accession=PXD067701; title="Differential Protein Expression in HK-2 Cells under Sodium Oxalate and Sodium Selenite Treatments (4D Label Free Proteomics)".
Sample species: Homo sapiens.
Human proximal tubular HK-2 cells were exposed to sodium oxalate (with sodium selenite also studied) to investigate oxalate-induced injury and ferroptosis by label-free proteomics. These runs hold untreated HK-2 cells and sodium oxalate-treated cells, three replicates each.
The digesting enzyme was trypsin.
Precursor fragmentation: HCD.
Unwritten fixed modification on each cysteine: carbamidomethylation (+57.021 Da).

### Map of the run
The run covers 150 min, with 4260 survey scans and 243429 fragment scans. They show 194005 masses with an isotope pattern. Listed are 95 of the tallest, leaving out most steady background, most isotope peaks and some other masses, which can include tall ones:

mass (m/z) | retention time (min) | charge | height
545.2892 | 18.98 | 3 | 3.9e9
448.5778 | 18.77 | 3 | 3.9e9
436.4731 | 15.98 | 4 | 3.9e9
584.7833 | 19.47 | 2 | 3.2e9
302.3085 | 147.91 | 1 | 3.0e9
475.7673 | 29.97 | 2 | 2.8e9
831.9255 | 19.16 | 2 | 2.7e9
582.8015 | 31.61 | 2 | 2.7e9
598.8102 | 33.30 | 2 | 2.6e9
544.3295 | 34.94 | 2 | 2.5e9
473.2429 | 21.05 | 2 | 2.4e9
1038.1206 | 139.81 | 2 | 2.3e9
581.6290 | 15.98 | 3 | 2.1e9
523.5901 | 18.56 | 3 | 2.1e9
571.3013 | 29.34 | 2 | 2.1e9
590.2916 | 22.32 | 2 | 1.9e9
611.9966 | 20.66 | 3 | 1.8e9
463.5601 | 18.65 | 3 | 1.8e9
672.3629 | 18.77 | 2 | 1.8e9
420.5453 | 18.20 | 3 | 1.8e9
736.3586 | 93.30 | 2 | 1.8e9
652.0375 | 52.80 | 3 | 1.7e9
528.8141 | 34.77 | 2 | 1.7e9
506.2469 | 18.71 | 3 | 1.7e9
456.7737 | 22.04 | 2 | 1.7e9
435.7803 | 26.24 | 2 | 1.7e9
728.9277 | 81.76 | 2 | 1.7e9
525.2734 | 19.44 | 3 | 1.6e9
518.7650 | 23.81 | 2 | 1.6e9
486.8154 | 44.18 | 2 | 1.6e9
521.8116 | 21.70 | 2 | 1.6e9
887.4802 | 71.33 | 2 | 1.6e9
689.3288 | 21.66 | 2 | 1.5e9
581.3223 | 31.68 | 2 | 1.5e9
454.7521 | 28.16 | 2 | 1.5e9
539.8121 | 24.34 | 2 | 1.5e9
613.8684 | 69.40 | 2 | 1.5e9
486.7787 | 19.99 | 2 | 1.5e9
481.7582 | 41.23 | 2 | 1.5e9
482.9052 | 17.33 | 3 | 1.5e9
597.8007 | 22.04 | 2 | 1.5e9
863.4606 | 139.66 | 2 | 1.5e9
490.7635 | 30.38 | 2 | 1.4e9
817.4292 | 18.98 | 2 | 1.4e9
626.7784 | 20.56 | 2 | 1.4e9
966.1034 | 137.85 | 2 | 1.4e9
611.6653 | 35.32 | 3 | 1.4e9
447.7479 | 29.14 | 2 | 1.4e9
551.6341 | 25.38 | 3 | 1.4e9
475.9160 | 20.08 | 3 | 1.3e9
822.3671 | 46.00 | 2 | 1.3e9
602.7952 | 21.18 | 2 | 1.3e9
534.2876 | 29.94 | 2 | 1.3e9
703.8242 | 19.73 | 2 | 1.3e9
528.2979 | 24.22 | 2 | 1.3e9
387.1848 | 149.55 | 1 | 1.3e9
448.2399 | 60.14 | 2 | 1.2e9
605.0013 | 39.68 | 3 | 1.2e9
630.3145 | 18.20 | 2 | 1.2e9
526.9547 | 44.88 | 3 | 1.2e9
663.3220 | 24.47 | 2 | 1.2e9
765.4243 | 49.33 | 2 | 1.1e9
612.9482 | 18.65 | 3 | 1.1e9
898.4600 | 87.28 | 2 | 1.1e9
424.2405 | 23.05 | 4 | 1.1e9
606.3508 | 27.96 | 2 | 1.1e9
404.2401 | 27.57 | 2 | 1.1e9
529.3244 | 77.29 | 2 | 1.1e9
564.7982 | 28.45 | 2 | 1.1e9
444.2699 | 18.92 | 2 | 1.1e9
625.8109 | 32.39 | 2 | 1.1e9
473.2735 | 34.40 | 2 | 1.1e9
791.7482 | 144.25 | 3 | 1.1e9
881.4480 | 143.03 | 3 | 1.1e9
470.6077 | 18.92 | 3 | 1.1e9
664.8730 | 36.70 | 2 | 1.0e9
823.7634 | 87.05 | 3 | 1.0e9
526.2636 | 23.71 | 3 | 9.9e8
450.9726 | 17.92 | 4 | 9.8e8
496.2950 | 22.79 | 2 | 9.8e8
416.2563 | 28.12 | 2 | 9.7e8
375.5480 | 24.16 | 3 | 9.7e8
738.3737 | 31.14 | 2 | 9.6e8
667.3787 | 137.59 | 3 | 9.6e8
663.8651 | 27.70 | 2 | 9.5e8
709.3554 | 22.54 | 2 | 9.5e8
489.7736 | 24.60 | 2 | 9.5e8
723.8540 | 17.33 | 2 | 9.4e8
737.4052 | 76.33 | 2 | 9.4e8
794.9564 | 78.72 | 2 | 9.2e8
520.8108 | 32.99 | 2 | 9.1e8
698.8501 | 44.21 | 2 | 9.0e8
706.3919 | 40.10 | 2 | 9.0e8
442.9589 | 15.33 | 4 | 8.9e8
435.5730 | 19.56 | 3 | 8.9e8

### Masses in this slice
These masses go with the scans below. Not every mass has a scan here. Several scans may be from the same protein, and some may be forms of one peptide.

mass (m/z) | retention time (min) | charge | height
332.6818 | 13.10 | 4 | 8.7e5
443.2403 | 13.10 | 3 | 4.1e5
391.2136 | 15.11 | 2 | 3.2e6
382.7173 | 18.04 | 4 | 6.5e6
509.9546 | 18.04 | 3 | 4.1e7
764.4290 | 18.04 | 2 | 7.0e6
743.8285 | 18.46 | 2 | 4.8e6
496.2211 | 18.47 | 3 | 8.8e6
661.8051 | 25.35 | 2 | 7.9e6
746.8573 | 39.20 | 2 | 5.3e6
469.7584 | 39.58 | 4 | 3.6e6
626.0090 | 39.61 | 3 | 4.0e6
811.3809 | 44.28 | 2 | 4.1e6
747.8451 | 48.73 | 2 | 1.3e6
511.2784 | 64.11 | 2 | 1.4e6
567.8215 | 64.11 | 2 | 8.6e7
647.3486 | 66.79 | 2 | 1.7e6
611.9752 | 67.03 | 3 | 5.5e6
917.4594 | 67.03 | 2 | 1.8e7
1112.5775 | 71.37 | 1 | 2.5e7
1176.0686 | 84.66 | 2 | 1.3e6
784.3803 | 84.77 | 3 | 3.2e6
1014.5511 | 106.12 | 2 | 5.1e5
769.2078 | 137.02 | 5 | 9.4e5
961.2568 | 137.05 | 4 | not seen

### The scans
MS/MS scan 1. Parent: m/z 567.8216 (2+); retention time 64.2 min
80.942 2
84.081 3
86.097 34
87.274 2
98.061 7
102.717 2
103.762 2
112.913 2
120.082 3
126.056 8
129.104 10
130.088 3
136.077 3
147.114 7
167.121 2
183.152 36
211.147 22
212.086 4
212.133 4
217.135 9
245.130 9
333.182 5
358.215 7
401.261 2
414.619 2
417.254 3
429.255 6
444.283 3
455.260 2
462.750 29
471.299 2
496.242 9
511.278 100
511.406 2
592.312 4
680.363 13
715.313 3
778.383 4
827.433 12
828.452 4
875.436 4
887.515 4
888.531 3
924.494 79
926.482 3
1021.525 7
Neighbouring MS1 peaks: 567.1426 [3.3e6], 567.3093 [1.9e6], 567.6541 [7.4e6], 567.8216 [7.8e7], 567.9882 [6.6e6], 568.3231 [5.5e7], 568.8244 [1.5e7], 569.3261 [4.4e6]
Proposed sequence: IPPFLAYGEK
ID confidence: secure, 99%
Source protein: Peptidyl-prolyl cis-trans isomerase FKBP10 (FKBP10, Q96AY3)
Peak labels:
ion	m/z
imm. K-NH3	84.08
imm. L/I	86.10
imm. F	120.08
y1-H2O	129.10
y1-NH3	130.09
imm. Y	136.08
y1	147.11
a2	183.15
b2	211.15
internal PF-CO	217.14
internal PF	245.13
y3	333.18
internal PFL	358.22
internal PFLA	429.26
b4	455.26
y8^2	462.75
y4	496.24
y9^2	511.28
y6	680.36
y7	827.43
y8	924.49
y9	1021.53

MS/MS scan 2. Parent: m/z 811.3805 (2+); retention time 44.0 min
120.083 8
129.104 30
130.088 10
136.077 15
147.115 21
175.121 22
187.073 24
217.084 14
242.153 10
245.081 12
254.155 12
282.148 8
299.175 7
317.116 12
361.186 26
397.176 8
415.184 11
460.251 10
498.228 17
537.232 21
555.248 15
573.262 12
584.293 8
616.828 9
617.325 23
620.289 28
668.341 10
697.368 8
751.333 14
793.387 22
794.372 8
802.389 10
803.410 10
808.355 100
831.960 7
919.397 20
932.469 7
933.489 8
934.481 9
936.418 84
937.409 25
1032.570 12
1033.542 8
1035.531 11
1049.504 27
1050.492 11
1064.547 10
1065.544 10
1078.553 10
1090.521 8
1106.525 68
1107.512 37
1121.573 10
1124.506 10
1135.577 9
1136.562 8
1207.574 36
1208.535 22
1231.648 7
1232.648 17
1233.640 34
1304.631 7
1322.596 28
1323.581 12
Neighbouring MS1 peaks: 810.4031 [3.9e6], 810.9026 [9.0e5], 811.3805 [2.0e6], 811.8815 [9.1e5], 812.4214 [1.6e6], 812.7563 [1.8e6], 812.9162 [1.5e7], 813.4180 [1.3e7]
Proposed sequence: EGLDTGLQGMCVGER
ID confidence: secure, 99%
Source protein: Peptidyl-prolyl cis-trans isomerase FKBP10 (FKBP10, Q96AY3)
Peak labels:
ion	m/z
y1	175.12
b2	187.07
internal DT	217.08
internal LQ	242.15
b3-H2O	282.15
internal GLQ	299.18
y3	361.19
b4-H2O	397.18
b4	415.18
y4	460.25
b5-H2O	498.23
b6-H2O	555.25
b6	573.26
y5	620.29
b7-H2O	668.34
y6	751.33
prec-H2O^2	802.39
y7	808.36
y8-NH3	919.40
y8	936.42
y9	1049.50
y10	1106.53
y11	1207.57
y12	1322.60

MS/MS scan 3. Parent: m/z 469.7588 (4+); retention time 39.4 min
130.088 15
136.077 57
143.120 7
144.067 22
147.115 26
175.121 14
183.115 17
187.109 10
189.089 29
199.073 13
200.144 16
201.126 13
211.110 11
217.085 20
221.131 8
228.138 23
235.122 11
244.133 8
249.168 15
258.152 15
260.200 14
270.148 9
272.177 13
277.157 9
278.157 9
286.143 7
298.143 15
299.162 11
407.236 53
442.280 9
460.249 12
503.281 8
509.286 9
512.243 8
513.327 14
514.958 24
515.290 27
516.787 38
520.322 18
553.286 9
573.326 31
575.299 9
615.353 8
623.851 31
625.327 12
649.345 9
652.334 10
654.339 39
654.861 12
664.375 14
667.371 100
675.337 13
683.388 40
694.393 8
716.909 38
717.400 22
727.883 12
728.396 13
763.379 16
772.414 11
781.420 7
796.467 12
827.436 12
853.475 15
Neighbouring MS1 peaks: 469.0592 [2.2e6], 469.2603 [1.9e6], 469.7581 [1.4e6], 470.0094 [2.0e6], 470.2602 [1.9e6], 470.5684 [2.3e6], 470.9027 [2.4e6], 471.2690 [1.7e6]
Proposed sequence: DTVQVSTLLRPPHCPR
ID confidence: secure, 99%
Source protein: Peptidyl-prolyl cis-trans isomerase FKBP10 (FKBP10, Q96AY3)
Peak labels:
ion	m/z
y1	175.12
a2	189.09
b2-H2O	199.07
b2	217.09
y2	272.18
b3-H2O	298.14
y7^2	460.25
y8^2	516.79
y9^2	573.33
y10^2	623.85
y11^2	667.37
y12^2	716.91
y6	763.38

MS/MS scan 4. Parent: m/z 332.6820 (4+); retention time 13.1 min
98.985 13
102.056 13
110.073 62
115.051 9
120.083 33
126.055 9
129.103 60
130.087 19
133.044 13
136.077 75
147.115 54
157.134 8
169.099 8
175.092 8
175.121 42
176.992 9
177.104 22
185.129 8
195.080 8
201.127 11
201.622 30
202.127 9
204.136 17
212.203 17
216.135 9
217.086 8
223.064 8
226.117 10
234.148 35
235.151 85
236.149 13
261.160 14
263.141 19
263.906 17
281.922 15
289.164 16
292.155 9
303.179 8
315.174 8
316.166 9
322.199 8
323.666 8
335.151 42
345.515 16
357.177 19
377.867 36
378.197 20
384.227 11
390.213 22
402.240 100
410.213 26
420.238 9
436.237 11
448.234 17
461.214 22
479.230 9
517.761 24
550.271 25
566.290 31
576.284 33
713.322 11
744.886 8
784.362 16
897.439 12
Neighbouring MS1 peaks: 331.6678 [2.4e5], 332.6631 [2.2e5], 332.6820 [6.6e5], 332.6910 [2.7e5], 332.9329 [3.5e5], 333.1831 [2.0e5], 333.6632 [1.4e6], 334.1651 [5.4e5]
Proposed sequence: VPPHLAHGESGAR
ID confidence: secure, 99%
Source protein: Peptidyl-prolyl cis-trans isomerase FKBP10 (FKBP10, Q96AY3)
Peak labels:
ion	m/z
imm. E	102.06
imm. H	110.07
y1	175.12
y3	303.18
y10^3	345.52
y7^2	357.18
y11^3	377.87
y4	390.21
y12^3	410.21
y10^2	517.76
y11^2	566.29
y6	576.28
y7	713.32
y8	784.36
y9	897.44

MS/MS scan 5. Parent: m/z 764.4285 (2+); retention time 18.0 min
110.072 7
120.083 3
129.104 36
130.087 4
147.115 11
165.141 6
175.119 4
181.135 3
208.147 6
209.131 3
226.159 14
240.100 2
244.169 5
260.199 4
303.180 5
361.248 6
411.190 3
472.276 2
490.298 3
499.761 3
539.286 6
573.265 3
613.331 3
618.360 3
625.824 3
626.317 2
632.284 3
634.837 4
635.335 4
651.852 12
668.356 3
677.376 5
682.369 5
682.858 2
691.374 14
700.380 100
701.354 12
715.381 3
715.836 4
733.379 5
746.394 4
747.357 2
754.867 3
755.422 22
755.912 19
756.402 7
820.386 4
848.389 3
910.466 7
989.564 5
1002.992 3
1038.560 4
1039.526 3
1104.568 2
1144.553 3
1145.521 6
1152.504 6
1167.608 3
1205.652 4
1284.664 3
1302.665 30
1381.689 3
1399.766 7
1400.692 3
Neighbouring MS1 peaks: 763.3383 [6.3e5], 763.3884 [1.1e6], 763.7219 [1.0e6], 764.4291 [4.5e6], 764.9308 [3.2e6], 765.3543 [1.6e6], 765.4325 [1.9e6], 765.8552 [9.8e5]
Proposed sequence: KPPTDEELKETIK
ID confidence: secure, 99%
Source protein: Protein DEK (DEK, P35659)
Peak labels:
ion	m/z
y1-H2O	129.10
y1-NH3	130.09
y1	147.12
b2-H2O	208.15
b2-NH3	209.13
b2	226.16
y2	260.20
y3	361.25
internal PPTD	411.19
y4-H2O	472.28
y4	490.30
b5	539.29
b11-H2O^2	625.82
b11-NH3^2	626.32
b11^2	634.84
b11^2 M+1	635.34
y11^2	651.85
b12-H2O^2	682.37
b12-NH3^2	682.86
b12^2	691.37
y12^2	700.38
prec-H2O^2	755.42
prec-NH3^2	755.91
b8	910.47
y8	989.56
b9	1038.56
b10	1167.61
y10	1205.65
y12	1399.77

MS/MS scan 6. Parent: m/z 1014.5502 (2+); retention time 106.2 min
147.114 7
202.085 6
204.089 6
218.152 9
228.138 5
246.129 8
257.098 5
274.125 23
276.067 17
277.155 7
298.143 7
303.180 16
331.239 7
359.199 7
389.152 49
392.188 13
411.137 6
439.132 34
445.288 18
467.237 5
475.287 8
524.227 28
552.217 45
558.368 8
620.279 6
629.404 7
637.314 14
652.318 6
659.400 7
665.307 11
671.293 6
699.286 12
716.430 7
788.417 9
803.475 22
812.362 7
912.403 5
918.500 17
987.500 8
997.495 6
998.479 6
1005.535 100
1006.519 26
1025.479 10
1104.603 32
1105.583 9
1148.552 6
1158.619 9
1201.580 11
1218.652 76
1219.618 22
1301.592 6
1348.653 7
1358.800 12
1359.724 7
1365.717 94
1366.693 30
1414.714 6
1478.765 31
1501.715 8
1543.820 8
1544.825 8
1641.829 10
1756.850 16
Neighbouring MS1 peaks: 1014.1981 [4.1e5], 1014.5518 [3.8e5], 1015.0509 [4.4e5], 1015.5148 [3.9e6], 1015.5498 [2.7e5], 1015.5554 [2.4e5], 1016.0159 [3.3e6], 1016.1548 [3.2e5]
Proposed sequence: EGLGQGQSLEQLEALVQTK
ID confidence: probable, 90%
Source protein: Homer protein homolog 3 (HOMER3, Q9NSC5)
Peak labels:
ion	m/z
y1	147.11
y3-NH3	359.20
y4	475.29
b7-H2O	652.32
y6	659.40
prec-H2O^2	1005.54
y10	1158.62
y14	1543.82
y14 M+1	1544.83
Likely also present: ICDYLFNVSDSSALNLAK, charge 2, m/z 1015.51; its peaks: b6 812.36, y14 1478.77, y15 1641.83, y16 1756.85

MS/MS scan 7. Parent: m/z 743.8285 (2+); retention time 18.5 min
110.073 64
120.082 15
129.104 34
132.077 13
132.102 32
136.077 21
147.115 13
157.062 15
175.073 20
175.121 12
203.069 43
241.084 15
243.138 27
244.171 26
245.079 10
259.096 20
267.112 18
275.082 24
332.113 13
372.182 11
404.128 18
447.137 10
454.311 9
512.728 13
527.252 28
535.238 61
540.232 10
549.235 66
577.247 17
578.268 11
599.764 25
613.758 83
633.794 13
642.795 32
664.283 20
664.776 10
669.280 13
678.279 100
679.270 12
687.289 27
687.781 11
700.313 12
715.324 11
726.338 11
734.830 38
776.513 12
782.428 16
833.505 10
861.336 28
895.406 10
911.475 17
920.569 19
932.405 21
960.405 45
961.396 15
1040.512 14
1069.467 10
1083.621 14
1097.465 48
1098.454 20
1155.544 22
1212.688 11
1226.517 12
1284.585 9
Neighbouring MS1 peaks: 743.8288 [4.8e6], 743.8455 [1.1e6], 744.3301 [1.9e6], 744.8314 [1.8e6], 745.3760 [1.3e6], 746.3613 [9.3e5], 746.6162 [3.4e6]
Proposed sequence: SDEDEERVHEEL
ID confidence: secure, 99%
Source protein: Peptidyl-prolyl cis-trans isomerase FKBP10 (FKBP10, Q96AY3)
Peak labels:
ion	m/z
imm. H	110.07
y1	132.10
a2	175.07
b2	203.07
internal EE-H2O	241.08
y2-H2O	243.14
internal DE	245.08
internal EE	259.10
internal HE	267.11
b3	332.11
y3-H2O	372.18
b4	447.14
y4	527.25
b9-H2O^2	540.23
b9^2	549.24
y9^2	578.27
b10^2	613.76
y10-H2O^2	633.79
y10^2	642.80
b11-H2O^2	669.28
b11^2	678.28
y11^2	700.31
prec-H2O^2	734.83
y6	782.43
b7	861.34
y7	911.48
a8	932.41
b8	960.41
y8	1040.51
a9	1069.47
b9	1097.47
y9	1155.54
b10	1226.52
y10	1284.59

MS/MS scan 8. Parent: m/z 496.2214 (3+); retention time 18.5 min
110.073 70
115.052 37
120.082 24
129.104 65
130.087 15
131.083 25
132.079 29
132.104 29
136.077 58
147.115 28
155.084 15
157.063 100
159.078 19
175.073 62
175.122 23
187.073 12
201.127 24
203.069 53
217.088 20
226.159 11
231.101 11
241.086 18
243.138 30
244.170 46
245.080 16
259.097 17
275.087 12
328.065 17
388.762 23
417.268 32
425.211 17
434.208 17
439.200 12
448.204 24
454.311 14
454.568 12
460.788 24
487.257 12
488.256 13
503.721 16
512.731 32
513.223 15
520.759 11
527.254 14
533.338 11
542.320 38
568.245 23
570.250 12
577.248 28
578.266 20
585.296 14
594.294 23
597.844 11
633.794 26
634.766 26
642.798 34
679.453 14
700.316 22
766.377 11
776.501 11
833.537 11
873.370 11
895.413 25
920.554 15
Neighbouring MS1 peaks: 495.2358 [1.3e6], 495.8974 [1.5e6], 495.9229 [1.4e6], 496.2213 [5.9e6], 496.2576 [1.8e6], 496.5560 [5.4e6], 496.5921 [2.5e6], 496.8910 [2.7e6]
The same neutral mass as scan 7, in a different charge state and at about the same time. Recurring here: that scan's b2, y1, y4, y10^2 and y11^2.
Proposed sequence: SDEDEERVHEEL
ID confidence: secure, 99%
Source protein: Peptidyl-prolyl cis-trans isomerase FKBP10 (FKBP10, Q96AY3)
Peak labels:
ion	m/z
imm. H	110.07
y1	132.10
a2	175.07
b2	203.07
y2-H2O	243.14
y8^2	520.76
y4	527.25
y10-H2O^2	633.79
y10^2	642.80
y11^2	700.32

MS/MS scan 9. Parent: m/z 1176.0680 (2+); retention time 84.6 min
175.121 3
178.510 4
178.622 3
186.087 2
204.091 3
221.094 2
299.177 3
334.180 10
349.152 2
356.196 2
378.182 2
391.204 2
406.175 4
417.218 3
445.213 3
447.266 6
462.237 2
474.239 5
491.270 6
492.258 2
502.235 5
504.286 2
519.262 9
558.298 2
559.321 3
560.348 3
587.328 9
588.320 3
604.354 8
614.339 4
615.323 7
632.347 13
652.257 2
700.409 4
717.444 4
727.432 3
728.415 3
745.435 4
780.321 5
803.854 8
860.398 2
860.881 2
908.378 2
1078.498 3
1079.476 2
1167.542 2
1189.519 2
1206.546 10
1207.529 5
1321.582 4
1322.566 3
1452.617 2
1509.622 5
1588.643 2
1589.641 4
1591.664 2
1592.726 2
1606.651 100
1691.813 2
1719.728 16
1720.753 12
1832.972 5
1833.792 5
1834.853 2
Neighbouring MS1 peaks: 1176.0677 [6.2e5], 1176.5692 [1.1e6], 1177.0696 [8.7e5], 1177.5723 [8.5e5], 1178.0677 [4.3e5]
Proposed sequence: IGQGYIIPGMDQGLQGACMGER
ID confidence: secure, 99%
Source protein: Peptidyl-prolyl cis-trans isomerase FKBP10 (FKBP10, Q96AY3)
Peak labels:
ion	m/z
y1	175.12
internal GY	221.09
b3	299.18
internal GYI	334.18
internal QGY	349.15
b4	356.20
internal GQGY	406.18
internal GYII	447.27
internal QGYI	462.24
a5	491.27
b5-NH3	502.24
b5	519.26
a6	604.35
b6-H2O	614.34
b6-NH3	615.32
b6	632.35
y5	652.26
b7-H2O	727.43
b7-NH3	728.42
b7	745.44
y7	780.32
y15^2	803.85
y16^2	860.40
y8	908.38
y10	1078.50
prec-NH3^2	1167.54
y11-NH3	1189.52
y11	1206.55
y12	1321.58
y13	1452.62
y14	1509.62
y15-H2O	1588.64
y15-NH3	1589.64

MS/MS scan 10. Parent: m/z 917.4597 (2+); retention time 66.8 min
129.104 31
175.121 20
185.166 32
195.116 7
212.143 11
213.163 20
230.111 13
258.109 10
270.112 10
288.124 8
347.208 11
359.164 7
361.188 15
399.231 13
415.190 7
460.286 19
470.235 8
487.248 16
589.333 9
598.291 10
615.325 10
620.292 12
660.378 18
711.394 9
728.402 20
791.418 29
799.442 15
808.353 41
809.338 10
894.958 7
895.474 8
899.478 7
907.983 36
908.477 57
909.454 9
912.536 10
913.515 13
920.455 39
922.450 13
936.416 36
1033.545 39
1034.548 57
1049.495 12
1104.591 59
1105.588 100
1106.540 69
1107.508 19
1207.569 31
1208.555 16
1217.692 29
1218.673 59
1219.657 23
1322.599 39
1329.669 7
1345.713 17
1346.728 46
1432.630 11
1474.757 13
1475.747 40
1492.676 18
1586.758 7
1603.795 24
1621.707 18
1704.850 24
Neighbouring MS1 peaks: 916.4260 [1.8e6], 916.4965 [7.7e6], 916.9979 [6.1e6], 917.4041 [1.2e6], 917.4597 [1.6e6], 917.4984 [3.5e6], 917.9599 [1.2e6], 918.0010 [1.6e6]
Compared with scan 2, this peptide measures about 212.16 Da heavier. The peaks in common include that scan's y3, y5, y7, y8, y9, y10, y11 and y12. Moved by the same mass: that scan's b2 to 399.23 (b4 here).
Proposed sequence: VIEGLDTGLQGMCVGER
ID confidence: secure, 99%
Source protein: Peptidyl-prolyl cis-trans isomerase FKBP10 (FKBP10, Q96AY3)
Peak labels:
ion	m/z
y1	175.12
a2	185.17
b2	213.16
y3	361.19
b4	399.23
internal EGLD	415.19
y5	620.29
b7	728.40
y7	808.35
y8	936.42
y9	1049.50
y10	1106.54
y11	1207.57
y12	1322.60
Likely also present: KTQEQLALEMAELTAR, charge 2, m/z 916.50; its peaks: y3 347.21, y5 589.33, y6 660.38, y7 791.42, b7 799.44, y9 1033.55, y10 1104.59

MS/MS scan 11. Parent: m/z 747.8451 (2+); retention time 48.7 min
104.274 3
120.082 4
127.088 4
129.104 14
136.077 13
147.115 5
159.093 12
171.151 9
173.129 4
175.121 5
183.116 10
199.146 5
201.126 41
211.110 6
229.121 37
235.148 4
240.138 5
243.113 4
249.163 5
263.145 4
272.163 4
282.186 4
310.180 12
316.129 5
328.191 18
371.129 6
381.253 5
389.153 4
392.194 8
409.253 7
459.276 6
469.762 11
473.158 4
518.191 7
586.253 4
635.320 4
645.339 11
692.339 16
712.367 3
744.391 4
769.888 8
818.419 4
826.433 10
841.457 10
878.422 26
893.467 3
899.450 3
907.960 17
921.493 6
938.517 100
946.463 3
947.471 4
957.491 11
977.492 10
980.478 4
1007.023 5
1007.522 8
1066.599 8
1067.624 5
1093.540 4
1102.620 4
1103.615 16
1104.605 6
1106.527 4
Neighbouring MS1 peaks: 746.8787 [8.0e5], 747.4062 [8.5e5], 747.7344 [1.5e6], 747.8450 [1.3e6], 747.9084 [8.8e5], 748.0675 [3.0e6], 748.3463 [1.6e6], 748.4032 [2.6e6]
Proposed sequence: DSWEVWGSASTNR
ID confidence: probable, 90%
Source protein: ADP-ribosylation factor GTPase-activating protein 1 (ARFGAP1, Q8N6T3)
Peak labels:
ion	m/z
imm. W	159.09
y1	175.12
b3	389.15
b4	518.19
y6	635.32
y7	692.34
y8	878.42
y9	977.49
y10	1106.53

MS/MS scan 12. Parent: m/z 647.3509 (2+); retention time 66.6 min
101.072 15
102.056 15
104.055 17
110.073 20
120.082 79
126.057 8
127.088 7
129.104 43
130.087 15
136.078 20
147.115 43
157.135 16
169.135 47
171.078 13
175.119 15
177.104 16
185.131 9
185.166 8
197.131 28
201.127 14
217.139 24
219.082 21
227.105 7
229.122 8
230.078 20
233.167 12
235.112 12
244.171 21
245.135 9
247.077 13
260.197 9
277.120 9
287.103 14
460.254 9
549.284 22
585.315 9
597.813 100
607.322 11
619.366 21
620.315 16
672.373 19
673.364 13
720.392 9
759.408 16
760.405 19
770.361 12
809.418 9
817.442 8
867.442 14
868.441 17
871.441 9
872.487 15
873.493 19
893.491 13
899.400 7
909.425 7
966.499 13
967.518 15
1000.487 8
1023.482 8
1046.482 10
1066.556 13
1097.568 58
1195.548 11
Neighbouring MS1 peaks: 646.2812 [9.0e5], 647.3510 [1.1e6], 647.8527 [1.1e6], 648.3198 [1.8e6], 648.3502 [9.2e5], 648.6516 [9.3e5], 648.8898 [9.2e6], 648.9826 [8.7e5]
Proposed sequence: VPPEEFSTFIK
ID confidence: secure, 99%
Source protein: Peptidyl-prolyl cis-trans isomerase FKBP10 (FKBP10, Q96AY3)
Peak labels:
ion	m/z
imm. E	102.06
imm. F	120.08
y1-H2O	129.10
y1-NH3	130.09
y1	147.12
a2	169.14
b2	197.13
y2	260.20
y9^2	549.28
y10^2	597.81
y8	1000.49
y9	1097.57

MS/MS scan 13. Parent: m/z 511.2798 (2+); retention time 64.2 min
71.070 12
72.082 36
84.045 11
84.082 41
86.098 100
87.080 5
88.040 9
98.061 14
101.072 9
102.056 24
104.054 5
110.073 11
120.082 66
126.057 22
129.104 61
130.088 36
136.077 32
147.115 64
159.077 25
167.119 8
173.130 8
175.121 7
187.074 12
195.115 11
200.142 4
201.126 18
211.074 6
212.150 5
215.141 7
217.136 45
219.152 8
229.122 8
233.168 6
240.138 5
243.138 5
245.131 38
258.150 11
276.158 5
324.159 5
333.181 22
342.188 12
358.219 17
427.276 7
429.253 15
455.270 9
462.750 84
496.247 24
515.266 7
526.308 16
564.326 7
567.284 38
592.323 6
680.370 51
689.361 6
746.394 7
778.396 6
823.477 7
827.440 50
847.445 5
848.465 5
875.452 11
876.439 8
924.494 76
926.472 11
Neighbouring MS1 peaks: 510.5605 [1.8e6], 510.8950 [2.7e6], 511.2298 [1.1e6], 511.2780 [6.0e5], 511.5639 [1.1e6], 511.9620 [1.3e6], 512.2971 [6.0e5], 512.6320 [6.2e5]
Compared with scan 1, the neutral mass is about 113.08 Da lighter. The two peak together, so the shorter may have broken off the longer in the ion source. The peaks in common include that scan's y1, y3, y4, y6, y7, y8 and y8^2.
Proposed sequence: PPFLAYGEK
ID confidence: secure, 99%
Source protein: Peptidyl-prolyl cis-trans isomerase FKBP10 (FKBP10, Q96AY3)
Peak labels:
ion	m/z
imm. E-H2O	84.05
imm. K-NH3	84.08
imm. L/I	86.10
imm. E	102.06
imm. F	120.08
y1-H2O	129.10
y1-NH3	130.09
imm. Y	136.08
y1	147.12
internal GE-CO	159.08
a2	167.12
internal GE	187.07
b2	195.12
internal PF-CO	217.14
internal PF	245.13
y2-H2O	258.15
y2	276.16
y3	333.18
b3	342.19
internal PFL	358.22
a4	427.28
internal PFLA	429.25
b4	455.27
y8^2	462.75
y4	496.25
b5	526.31
y5	567.28
internal PFLAY	592.32
y6	680.37
b7	746.39
y7	827.44
y8	924.49

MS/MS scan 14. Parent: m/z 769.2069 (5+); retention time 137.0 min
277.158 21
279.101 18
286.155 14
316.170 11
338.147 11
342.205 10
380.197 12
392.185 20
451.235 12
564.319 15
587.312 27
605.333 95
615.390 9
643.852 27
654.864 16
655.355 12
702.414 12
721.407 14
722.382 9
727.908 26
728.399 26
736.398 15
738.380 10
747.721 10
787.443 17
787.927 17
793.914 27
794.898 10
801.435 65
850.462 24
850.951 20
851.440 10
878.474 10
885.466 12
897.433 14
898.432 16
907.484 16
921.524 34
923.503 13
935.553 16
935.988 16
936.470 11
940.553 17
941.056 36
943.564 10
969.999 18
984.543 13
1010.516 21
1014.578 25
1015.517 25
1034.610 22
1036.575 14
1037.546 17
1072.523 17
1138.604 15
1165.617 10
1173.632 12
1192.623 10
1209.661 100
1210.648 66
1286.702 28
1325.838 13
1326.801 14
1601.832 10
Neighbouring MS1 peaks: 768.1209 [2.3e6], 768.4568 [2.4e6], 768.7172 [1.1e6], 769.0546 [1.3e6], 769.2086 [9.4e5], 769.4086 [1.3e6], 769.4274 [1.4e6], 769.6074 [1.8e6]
Proposed sequence: IEHALGGSSALHIPAFPGGGCLIDYVPQVCHLLTNK
ID confidence: probable, 90%
Source protein: BRISC and BRCA1-A complex member 2 (BABAM2, Q9NXR7)
Peak labels:
ion	m/z
internal DY	279.10
internal PAF	316.17
internal EHA	338.15
internal LID	342.21
b3	380.20
internal IDY	392.19
b4	451.24
b5	564.32
b12^2	587.31
y10^2	605.33
b13^2	643.85
y11^2	654.86
b15^2	727.91
y12^2	736.40
y20^3	747.72
y13^2	793.91
b16^2	801.44
y14^2	850.46
b18^2	878.47
y7	885.47
y8	984.54
b21^2	1015.52
b12	1173.63
y10-NH3	1192.62
y10	1209.66
b13	1286.70

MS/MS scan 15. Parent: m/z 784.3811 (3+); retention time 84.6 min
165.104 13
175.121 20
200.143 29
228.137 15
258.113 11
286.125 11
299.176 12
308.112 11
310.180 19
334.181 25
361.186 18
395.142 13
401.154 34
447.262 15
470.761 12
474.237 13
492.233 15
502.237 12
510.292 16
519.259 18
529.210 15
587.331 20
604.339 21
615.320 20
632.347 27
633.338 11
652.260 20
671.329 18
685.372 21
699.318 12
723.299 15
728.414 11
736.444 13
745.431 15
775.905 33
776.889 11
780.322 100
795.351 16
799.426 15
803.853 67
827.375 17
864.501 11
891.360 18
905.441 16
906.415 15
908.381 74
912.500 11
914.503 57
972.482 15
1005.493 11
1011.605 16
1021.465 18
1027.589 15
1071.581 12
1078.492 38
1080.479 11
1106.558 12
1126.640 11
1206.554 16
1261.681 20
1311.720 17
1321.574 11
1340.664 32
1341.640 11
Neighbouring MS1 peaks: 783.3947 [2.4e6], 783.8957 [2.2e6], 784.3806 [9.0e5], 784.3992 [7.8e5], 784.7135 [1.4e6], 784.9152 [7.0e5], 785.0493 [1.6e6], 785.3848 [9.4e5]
The same neutral mass as scan 9, in a different charge state and at about the same time. The peaks in common include scan 9's y1, y5, y7, y8, y10, y11, y12 and y15^2.
Proposed sequence: IGQGYIIPGMDQGLQGACMGER
ID confidence: secure, 99%
Source protein: Peptidyl-prolyl cis-trans isomerase FKBP10 (FKBP10, Q96AY3)
Peak labels:
ion	m/z
y1	175.12
internal PGM	286.13
b3	299.18
internal GYI	334.18
y3	361.19
internal PGMD	401.15
internal GYII	447.26
y4	492.23
b5-NH3	502.24
b5	519.26
internal PGMDQ	529.21
b6-NH3	615.32
b6	632.35
y5	652.26
y6	723.30
b7-NH3	728.41
b7	745.43
y7	780.32
y15^2	803.85
y8-NH3	891.36
y8	908.38
y9	1021.47
y10	1078.49
y11	1206.55
y12	1321.57

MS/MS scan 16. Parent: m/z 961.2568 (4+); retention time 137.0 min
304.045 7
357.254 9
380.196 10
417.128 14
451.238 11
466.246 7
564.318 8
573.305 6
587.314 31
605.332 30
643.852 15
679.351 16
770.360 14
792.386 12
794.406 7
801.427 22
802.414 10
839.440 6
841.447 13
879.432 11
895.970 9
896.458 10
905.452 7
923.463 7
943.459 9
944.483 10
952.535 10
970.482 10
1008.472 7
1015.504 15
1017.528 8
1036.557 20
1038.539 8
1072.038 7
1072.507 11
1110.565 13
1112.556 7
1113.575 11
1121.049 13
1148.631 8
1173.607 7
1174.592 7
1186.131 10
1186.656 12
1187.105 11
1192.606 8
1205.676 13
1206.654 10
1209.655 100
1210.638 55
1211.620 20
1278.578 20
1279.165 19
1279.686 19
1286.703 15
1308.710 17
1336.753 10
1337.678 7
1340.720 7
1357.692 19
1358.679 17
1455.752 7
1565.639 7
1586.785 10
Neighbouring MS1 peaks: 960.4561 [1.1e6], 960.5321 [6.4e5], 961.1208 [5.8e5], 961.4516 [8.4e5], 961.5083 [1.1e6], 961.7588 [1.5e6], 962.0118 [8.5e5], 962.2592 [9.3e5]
Same neutral mass as scan 14, in a different charge state and at about the same time. The peaks in common include scan 14's b12, b12^2, b13, b13^2, b16^2, b21^2, y10 and y10^2.
Proposed sequence: IEHALGGSSALHIPAFPGGGCLIDYVPQVCHLLTNK
ID confidence: probable, 90%
Source protein: BRISC and BRCA1-A complex member 2 (BABAM2, Q9NXR7)
Peak labels:
ion	m/z
b3	380.20
b4	451.24
b5	564.32
b12^2	587.31
y10^2	605.33
b13^2	643.85
b16^2	801.43
y14-H2O^2	841.45
b10-H2O	905.45
b10	923.46
b21^2	1015.50
b11	1036.56
b22^2	1072.04
y20-NH3^2	1112.56
y20^2	1121.05
b12	1173.61
y10-NH3	1192.61
y10	1209.66
b13	1286.70
y11	1308.71
y13	1586.79

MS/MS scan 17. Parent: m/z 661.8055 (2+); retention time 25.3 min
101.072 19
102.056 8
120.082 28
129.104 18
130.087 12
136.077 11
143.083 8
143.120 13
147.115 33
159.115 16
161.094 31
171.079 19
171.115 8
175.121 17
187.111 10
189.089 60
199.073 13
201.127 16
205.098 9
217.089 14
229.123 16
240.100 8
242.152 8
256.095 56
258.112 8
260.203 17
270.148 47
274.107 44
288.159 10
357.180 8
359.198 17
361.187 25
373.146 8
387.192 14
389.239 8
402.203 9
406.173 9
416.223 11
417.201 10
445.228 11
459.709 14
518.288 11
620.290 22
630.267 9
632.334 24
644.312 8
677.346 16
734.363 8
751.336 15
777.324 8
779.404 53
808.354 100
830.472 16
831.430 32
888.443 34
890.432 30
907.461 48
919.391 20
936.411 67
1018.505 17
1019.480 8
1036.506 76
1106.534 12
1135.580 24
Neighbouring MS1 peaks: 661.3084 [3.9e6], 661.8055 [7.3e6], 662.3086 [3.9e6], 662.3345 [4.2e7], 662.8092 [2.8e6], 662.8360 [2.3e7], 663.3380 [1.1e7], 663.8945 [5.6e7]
Relative to scan 2, the neutral mass is about 299.15 Da lighter. The peaks in common include that scan's y1, y3, y5, y6, y7 and y8. Shifted by that mass: that scan's b6 to 274.11 (b3 here).
Proposed sequence: DTGLQGMCVGER
ID confidence: secure, 99%
Source protein: Peptidyl-prolyl cis-trans isomerase FKBP10 (FKBP10, Q96AY3)
Peak labels:
ion	m/z
imm. Q	101.07
imm. E	102.06
y1	175.12
a2	189.09
b2-H2O	199.07
b3-H2O	256.10
b3	274.11
a4	359.20
y3	361.19
b4	387.19
y8-H2O^2	459.71
y5	620.29
y6	751.34
y7	808.35
y8-NH3	919.39
y8	936.41

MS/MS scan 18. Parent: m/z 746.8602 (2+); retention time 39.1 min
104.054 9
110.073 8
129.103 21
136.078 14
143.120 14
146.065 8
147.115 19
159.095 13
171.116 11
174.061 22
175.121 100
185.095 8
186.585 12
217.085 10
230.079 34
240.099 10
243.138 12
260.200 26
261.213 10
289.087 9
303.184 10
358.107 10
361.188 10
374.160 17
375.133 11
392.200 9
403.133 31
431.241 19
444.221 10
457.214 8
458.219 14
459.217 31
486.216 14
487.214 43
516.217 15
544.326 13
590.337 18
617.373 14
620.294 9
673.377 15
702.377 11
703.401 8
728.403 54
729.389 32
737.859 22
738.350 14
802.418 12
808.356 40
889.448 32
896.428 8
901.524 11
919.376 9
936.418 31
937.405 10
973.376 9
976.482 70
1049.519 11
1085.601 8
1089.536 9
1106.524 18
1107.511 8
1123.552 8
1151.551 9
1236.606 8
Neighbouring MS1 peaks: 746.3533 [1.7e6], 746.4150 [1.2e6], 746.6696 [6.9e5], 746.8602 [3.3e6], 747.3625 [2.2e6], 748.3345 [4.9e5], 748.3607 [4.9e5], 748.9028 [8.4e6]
Compared with scan 2, this peptide measures about 129.04 Da lighter. Recurring here: that scan's y1, y3, y5, y7, y8 and y10.
Proposed sequence: GLDTGLQGMCVGER
ID confidence: secure, 99%
Source protein: Peptidyl-prolyl cis-trans isomerase FKBP10 (FKBP10, Q96AY3)
Peak labels:
ion	m/z
imm. M	104.05
a2	143.12
b2	171.12
y1	175.12
y3	361.19
y5	620.29
prec-H2O^2	737.86
prec-NH3^2	738.35
y7	808.36
y8	936.42
y10	1106.52

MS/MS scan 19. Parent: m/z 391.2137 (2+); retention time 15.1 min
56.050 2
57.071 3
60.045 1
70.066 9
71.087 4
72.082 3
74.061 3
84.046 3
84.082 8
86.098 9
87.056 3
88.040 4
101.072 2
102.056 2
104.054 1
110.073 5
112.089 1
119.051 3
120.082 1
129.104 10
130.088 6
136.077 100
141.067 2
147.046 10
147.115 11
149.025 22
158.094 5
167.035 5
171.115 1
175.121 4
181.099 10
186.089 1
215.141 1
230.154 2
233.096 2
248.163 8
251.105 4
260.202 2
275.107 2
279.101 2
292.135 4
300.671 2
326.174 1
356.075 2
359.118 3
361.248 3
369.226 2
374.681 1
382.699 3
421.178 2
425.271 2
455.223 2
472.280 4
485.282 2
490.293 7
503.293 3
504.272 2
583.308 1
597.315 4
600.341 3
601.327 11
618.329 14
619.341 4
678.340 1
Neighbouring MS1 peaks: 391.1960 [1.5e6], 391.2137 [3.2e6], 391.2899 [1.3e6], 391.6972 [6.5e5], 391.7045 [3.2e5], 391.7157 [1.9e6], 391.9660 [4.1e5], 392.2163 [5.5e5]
Proposed sequence: YAGETLK
ID confidence: probable, 85%
Source protein: BRISC and BRCA1-A complex member 2 (BABAM2, Q9NXR7)
Peak labels:
ion	m/z
imm. T	74.06
imm. E-H2O	84.05
imm. K-NH3	84.08
imm. L/I	86.10
imm. E	102.06
y1-H2O	129.10
y1-NH3	130.09
imm. Y	136.08
y1	147.12
internal TL	215.14
y2	260.20
b3	292.14
y6-H2O^2	300.67
y3	361.25
prec-NH3^2	382.70
b4	421.18
y4-H2O	472.28
y4	490.29
y6-H2O	600.34
y6-NH3	601.33

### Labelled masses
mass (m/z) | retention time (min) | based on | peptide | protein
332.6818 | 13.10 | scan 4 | VPPHLAHGESGAR | FKBP10
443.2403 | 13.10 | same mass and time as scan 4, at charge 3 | VPPHLAHGESGAR | FKBP10
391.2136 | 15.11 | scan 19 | YAGETLK | BABAM2
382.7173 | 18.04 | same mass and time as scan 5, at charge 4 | KPPTDEELKETIK | DEK
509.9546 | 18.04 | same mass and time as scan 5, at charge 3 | KPPTDEELKETIK | DEK
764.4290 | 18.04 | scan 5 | KPPTDEELKETIK | DEK
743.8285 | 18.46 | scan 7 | SDEDEERVHEEL | FKBP10
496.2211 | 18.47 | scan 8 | SDEDEERVHEEL | FKBP10
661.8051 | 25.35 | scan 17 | DTGLQGMCVGER | FKBP10
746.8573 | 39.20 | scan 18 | GLDTGLQGMCVGER | FKBP10
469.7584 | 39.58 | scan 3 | DTVQVSTLLRPPHCPR | FKBP10
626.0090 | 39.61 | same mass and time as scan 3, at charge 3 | DTVQVSTLLRPPHCPR | FKBP10
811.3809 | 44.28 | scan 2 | EGLDTGLQGMCVGER | FKBP10
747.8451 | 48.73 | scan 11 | DSWEVWGSASTNR | ARFGAP1
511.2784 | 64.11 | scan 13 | PPFLAYGEK | FKBP10
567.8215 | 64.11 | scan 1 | IPPFLAYGEK | FKBP10
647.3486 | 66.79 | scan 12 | VPPEEFSTFIK | FKBP10
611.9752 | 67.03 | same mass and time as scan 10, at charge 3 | VIEGLDTGLQGMCVGER | FKBP10
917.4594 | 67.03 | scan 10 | VIEGLDTGLQGMCVGER | FKBP10
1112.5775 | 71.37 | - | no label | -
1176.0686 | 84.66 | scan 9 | IGQGYIIPGMDQGLQGACMGER | FKBP10
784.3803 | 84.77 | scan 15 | IGQGYIIPGMDQGLQGACMGER | FKBP10
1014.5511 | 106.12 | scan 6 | EGLGQGQSLEQLEALVQTK | HOMER3
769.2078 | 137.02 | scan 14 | IEHALGGSSALHIPAFPGGGCLIDYVPQVCHLLTNK | BABAM2
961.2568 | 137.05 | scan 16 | IEHALGGSSALHIPAFPGGGCLIDYVPQVCHLLTNK | BABAM2

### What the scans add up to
- Scans 1, 2, 3, 4, 7, 8, 9, 10, 12, 13, 15, 17 and 18: 11 peptides of Peptidyl-prolyl cis-trans isomerase FKBP10 (FKBP10, Q96AY3). These scans cover residues 154-169, 231-240, 317-338, 435-451, 456-468, 517-527 and 571-582 of its 582 residues.
- Scans 14, 16 and 19: 2 peptides of BRISC and BRCA1-A complex member 2 (BABAM2, Q9NXR7). These scans cover residues 62-68 and 225-260 of its 383 residues.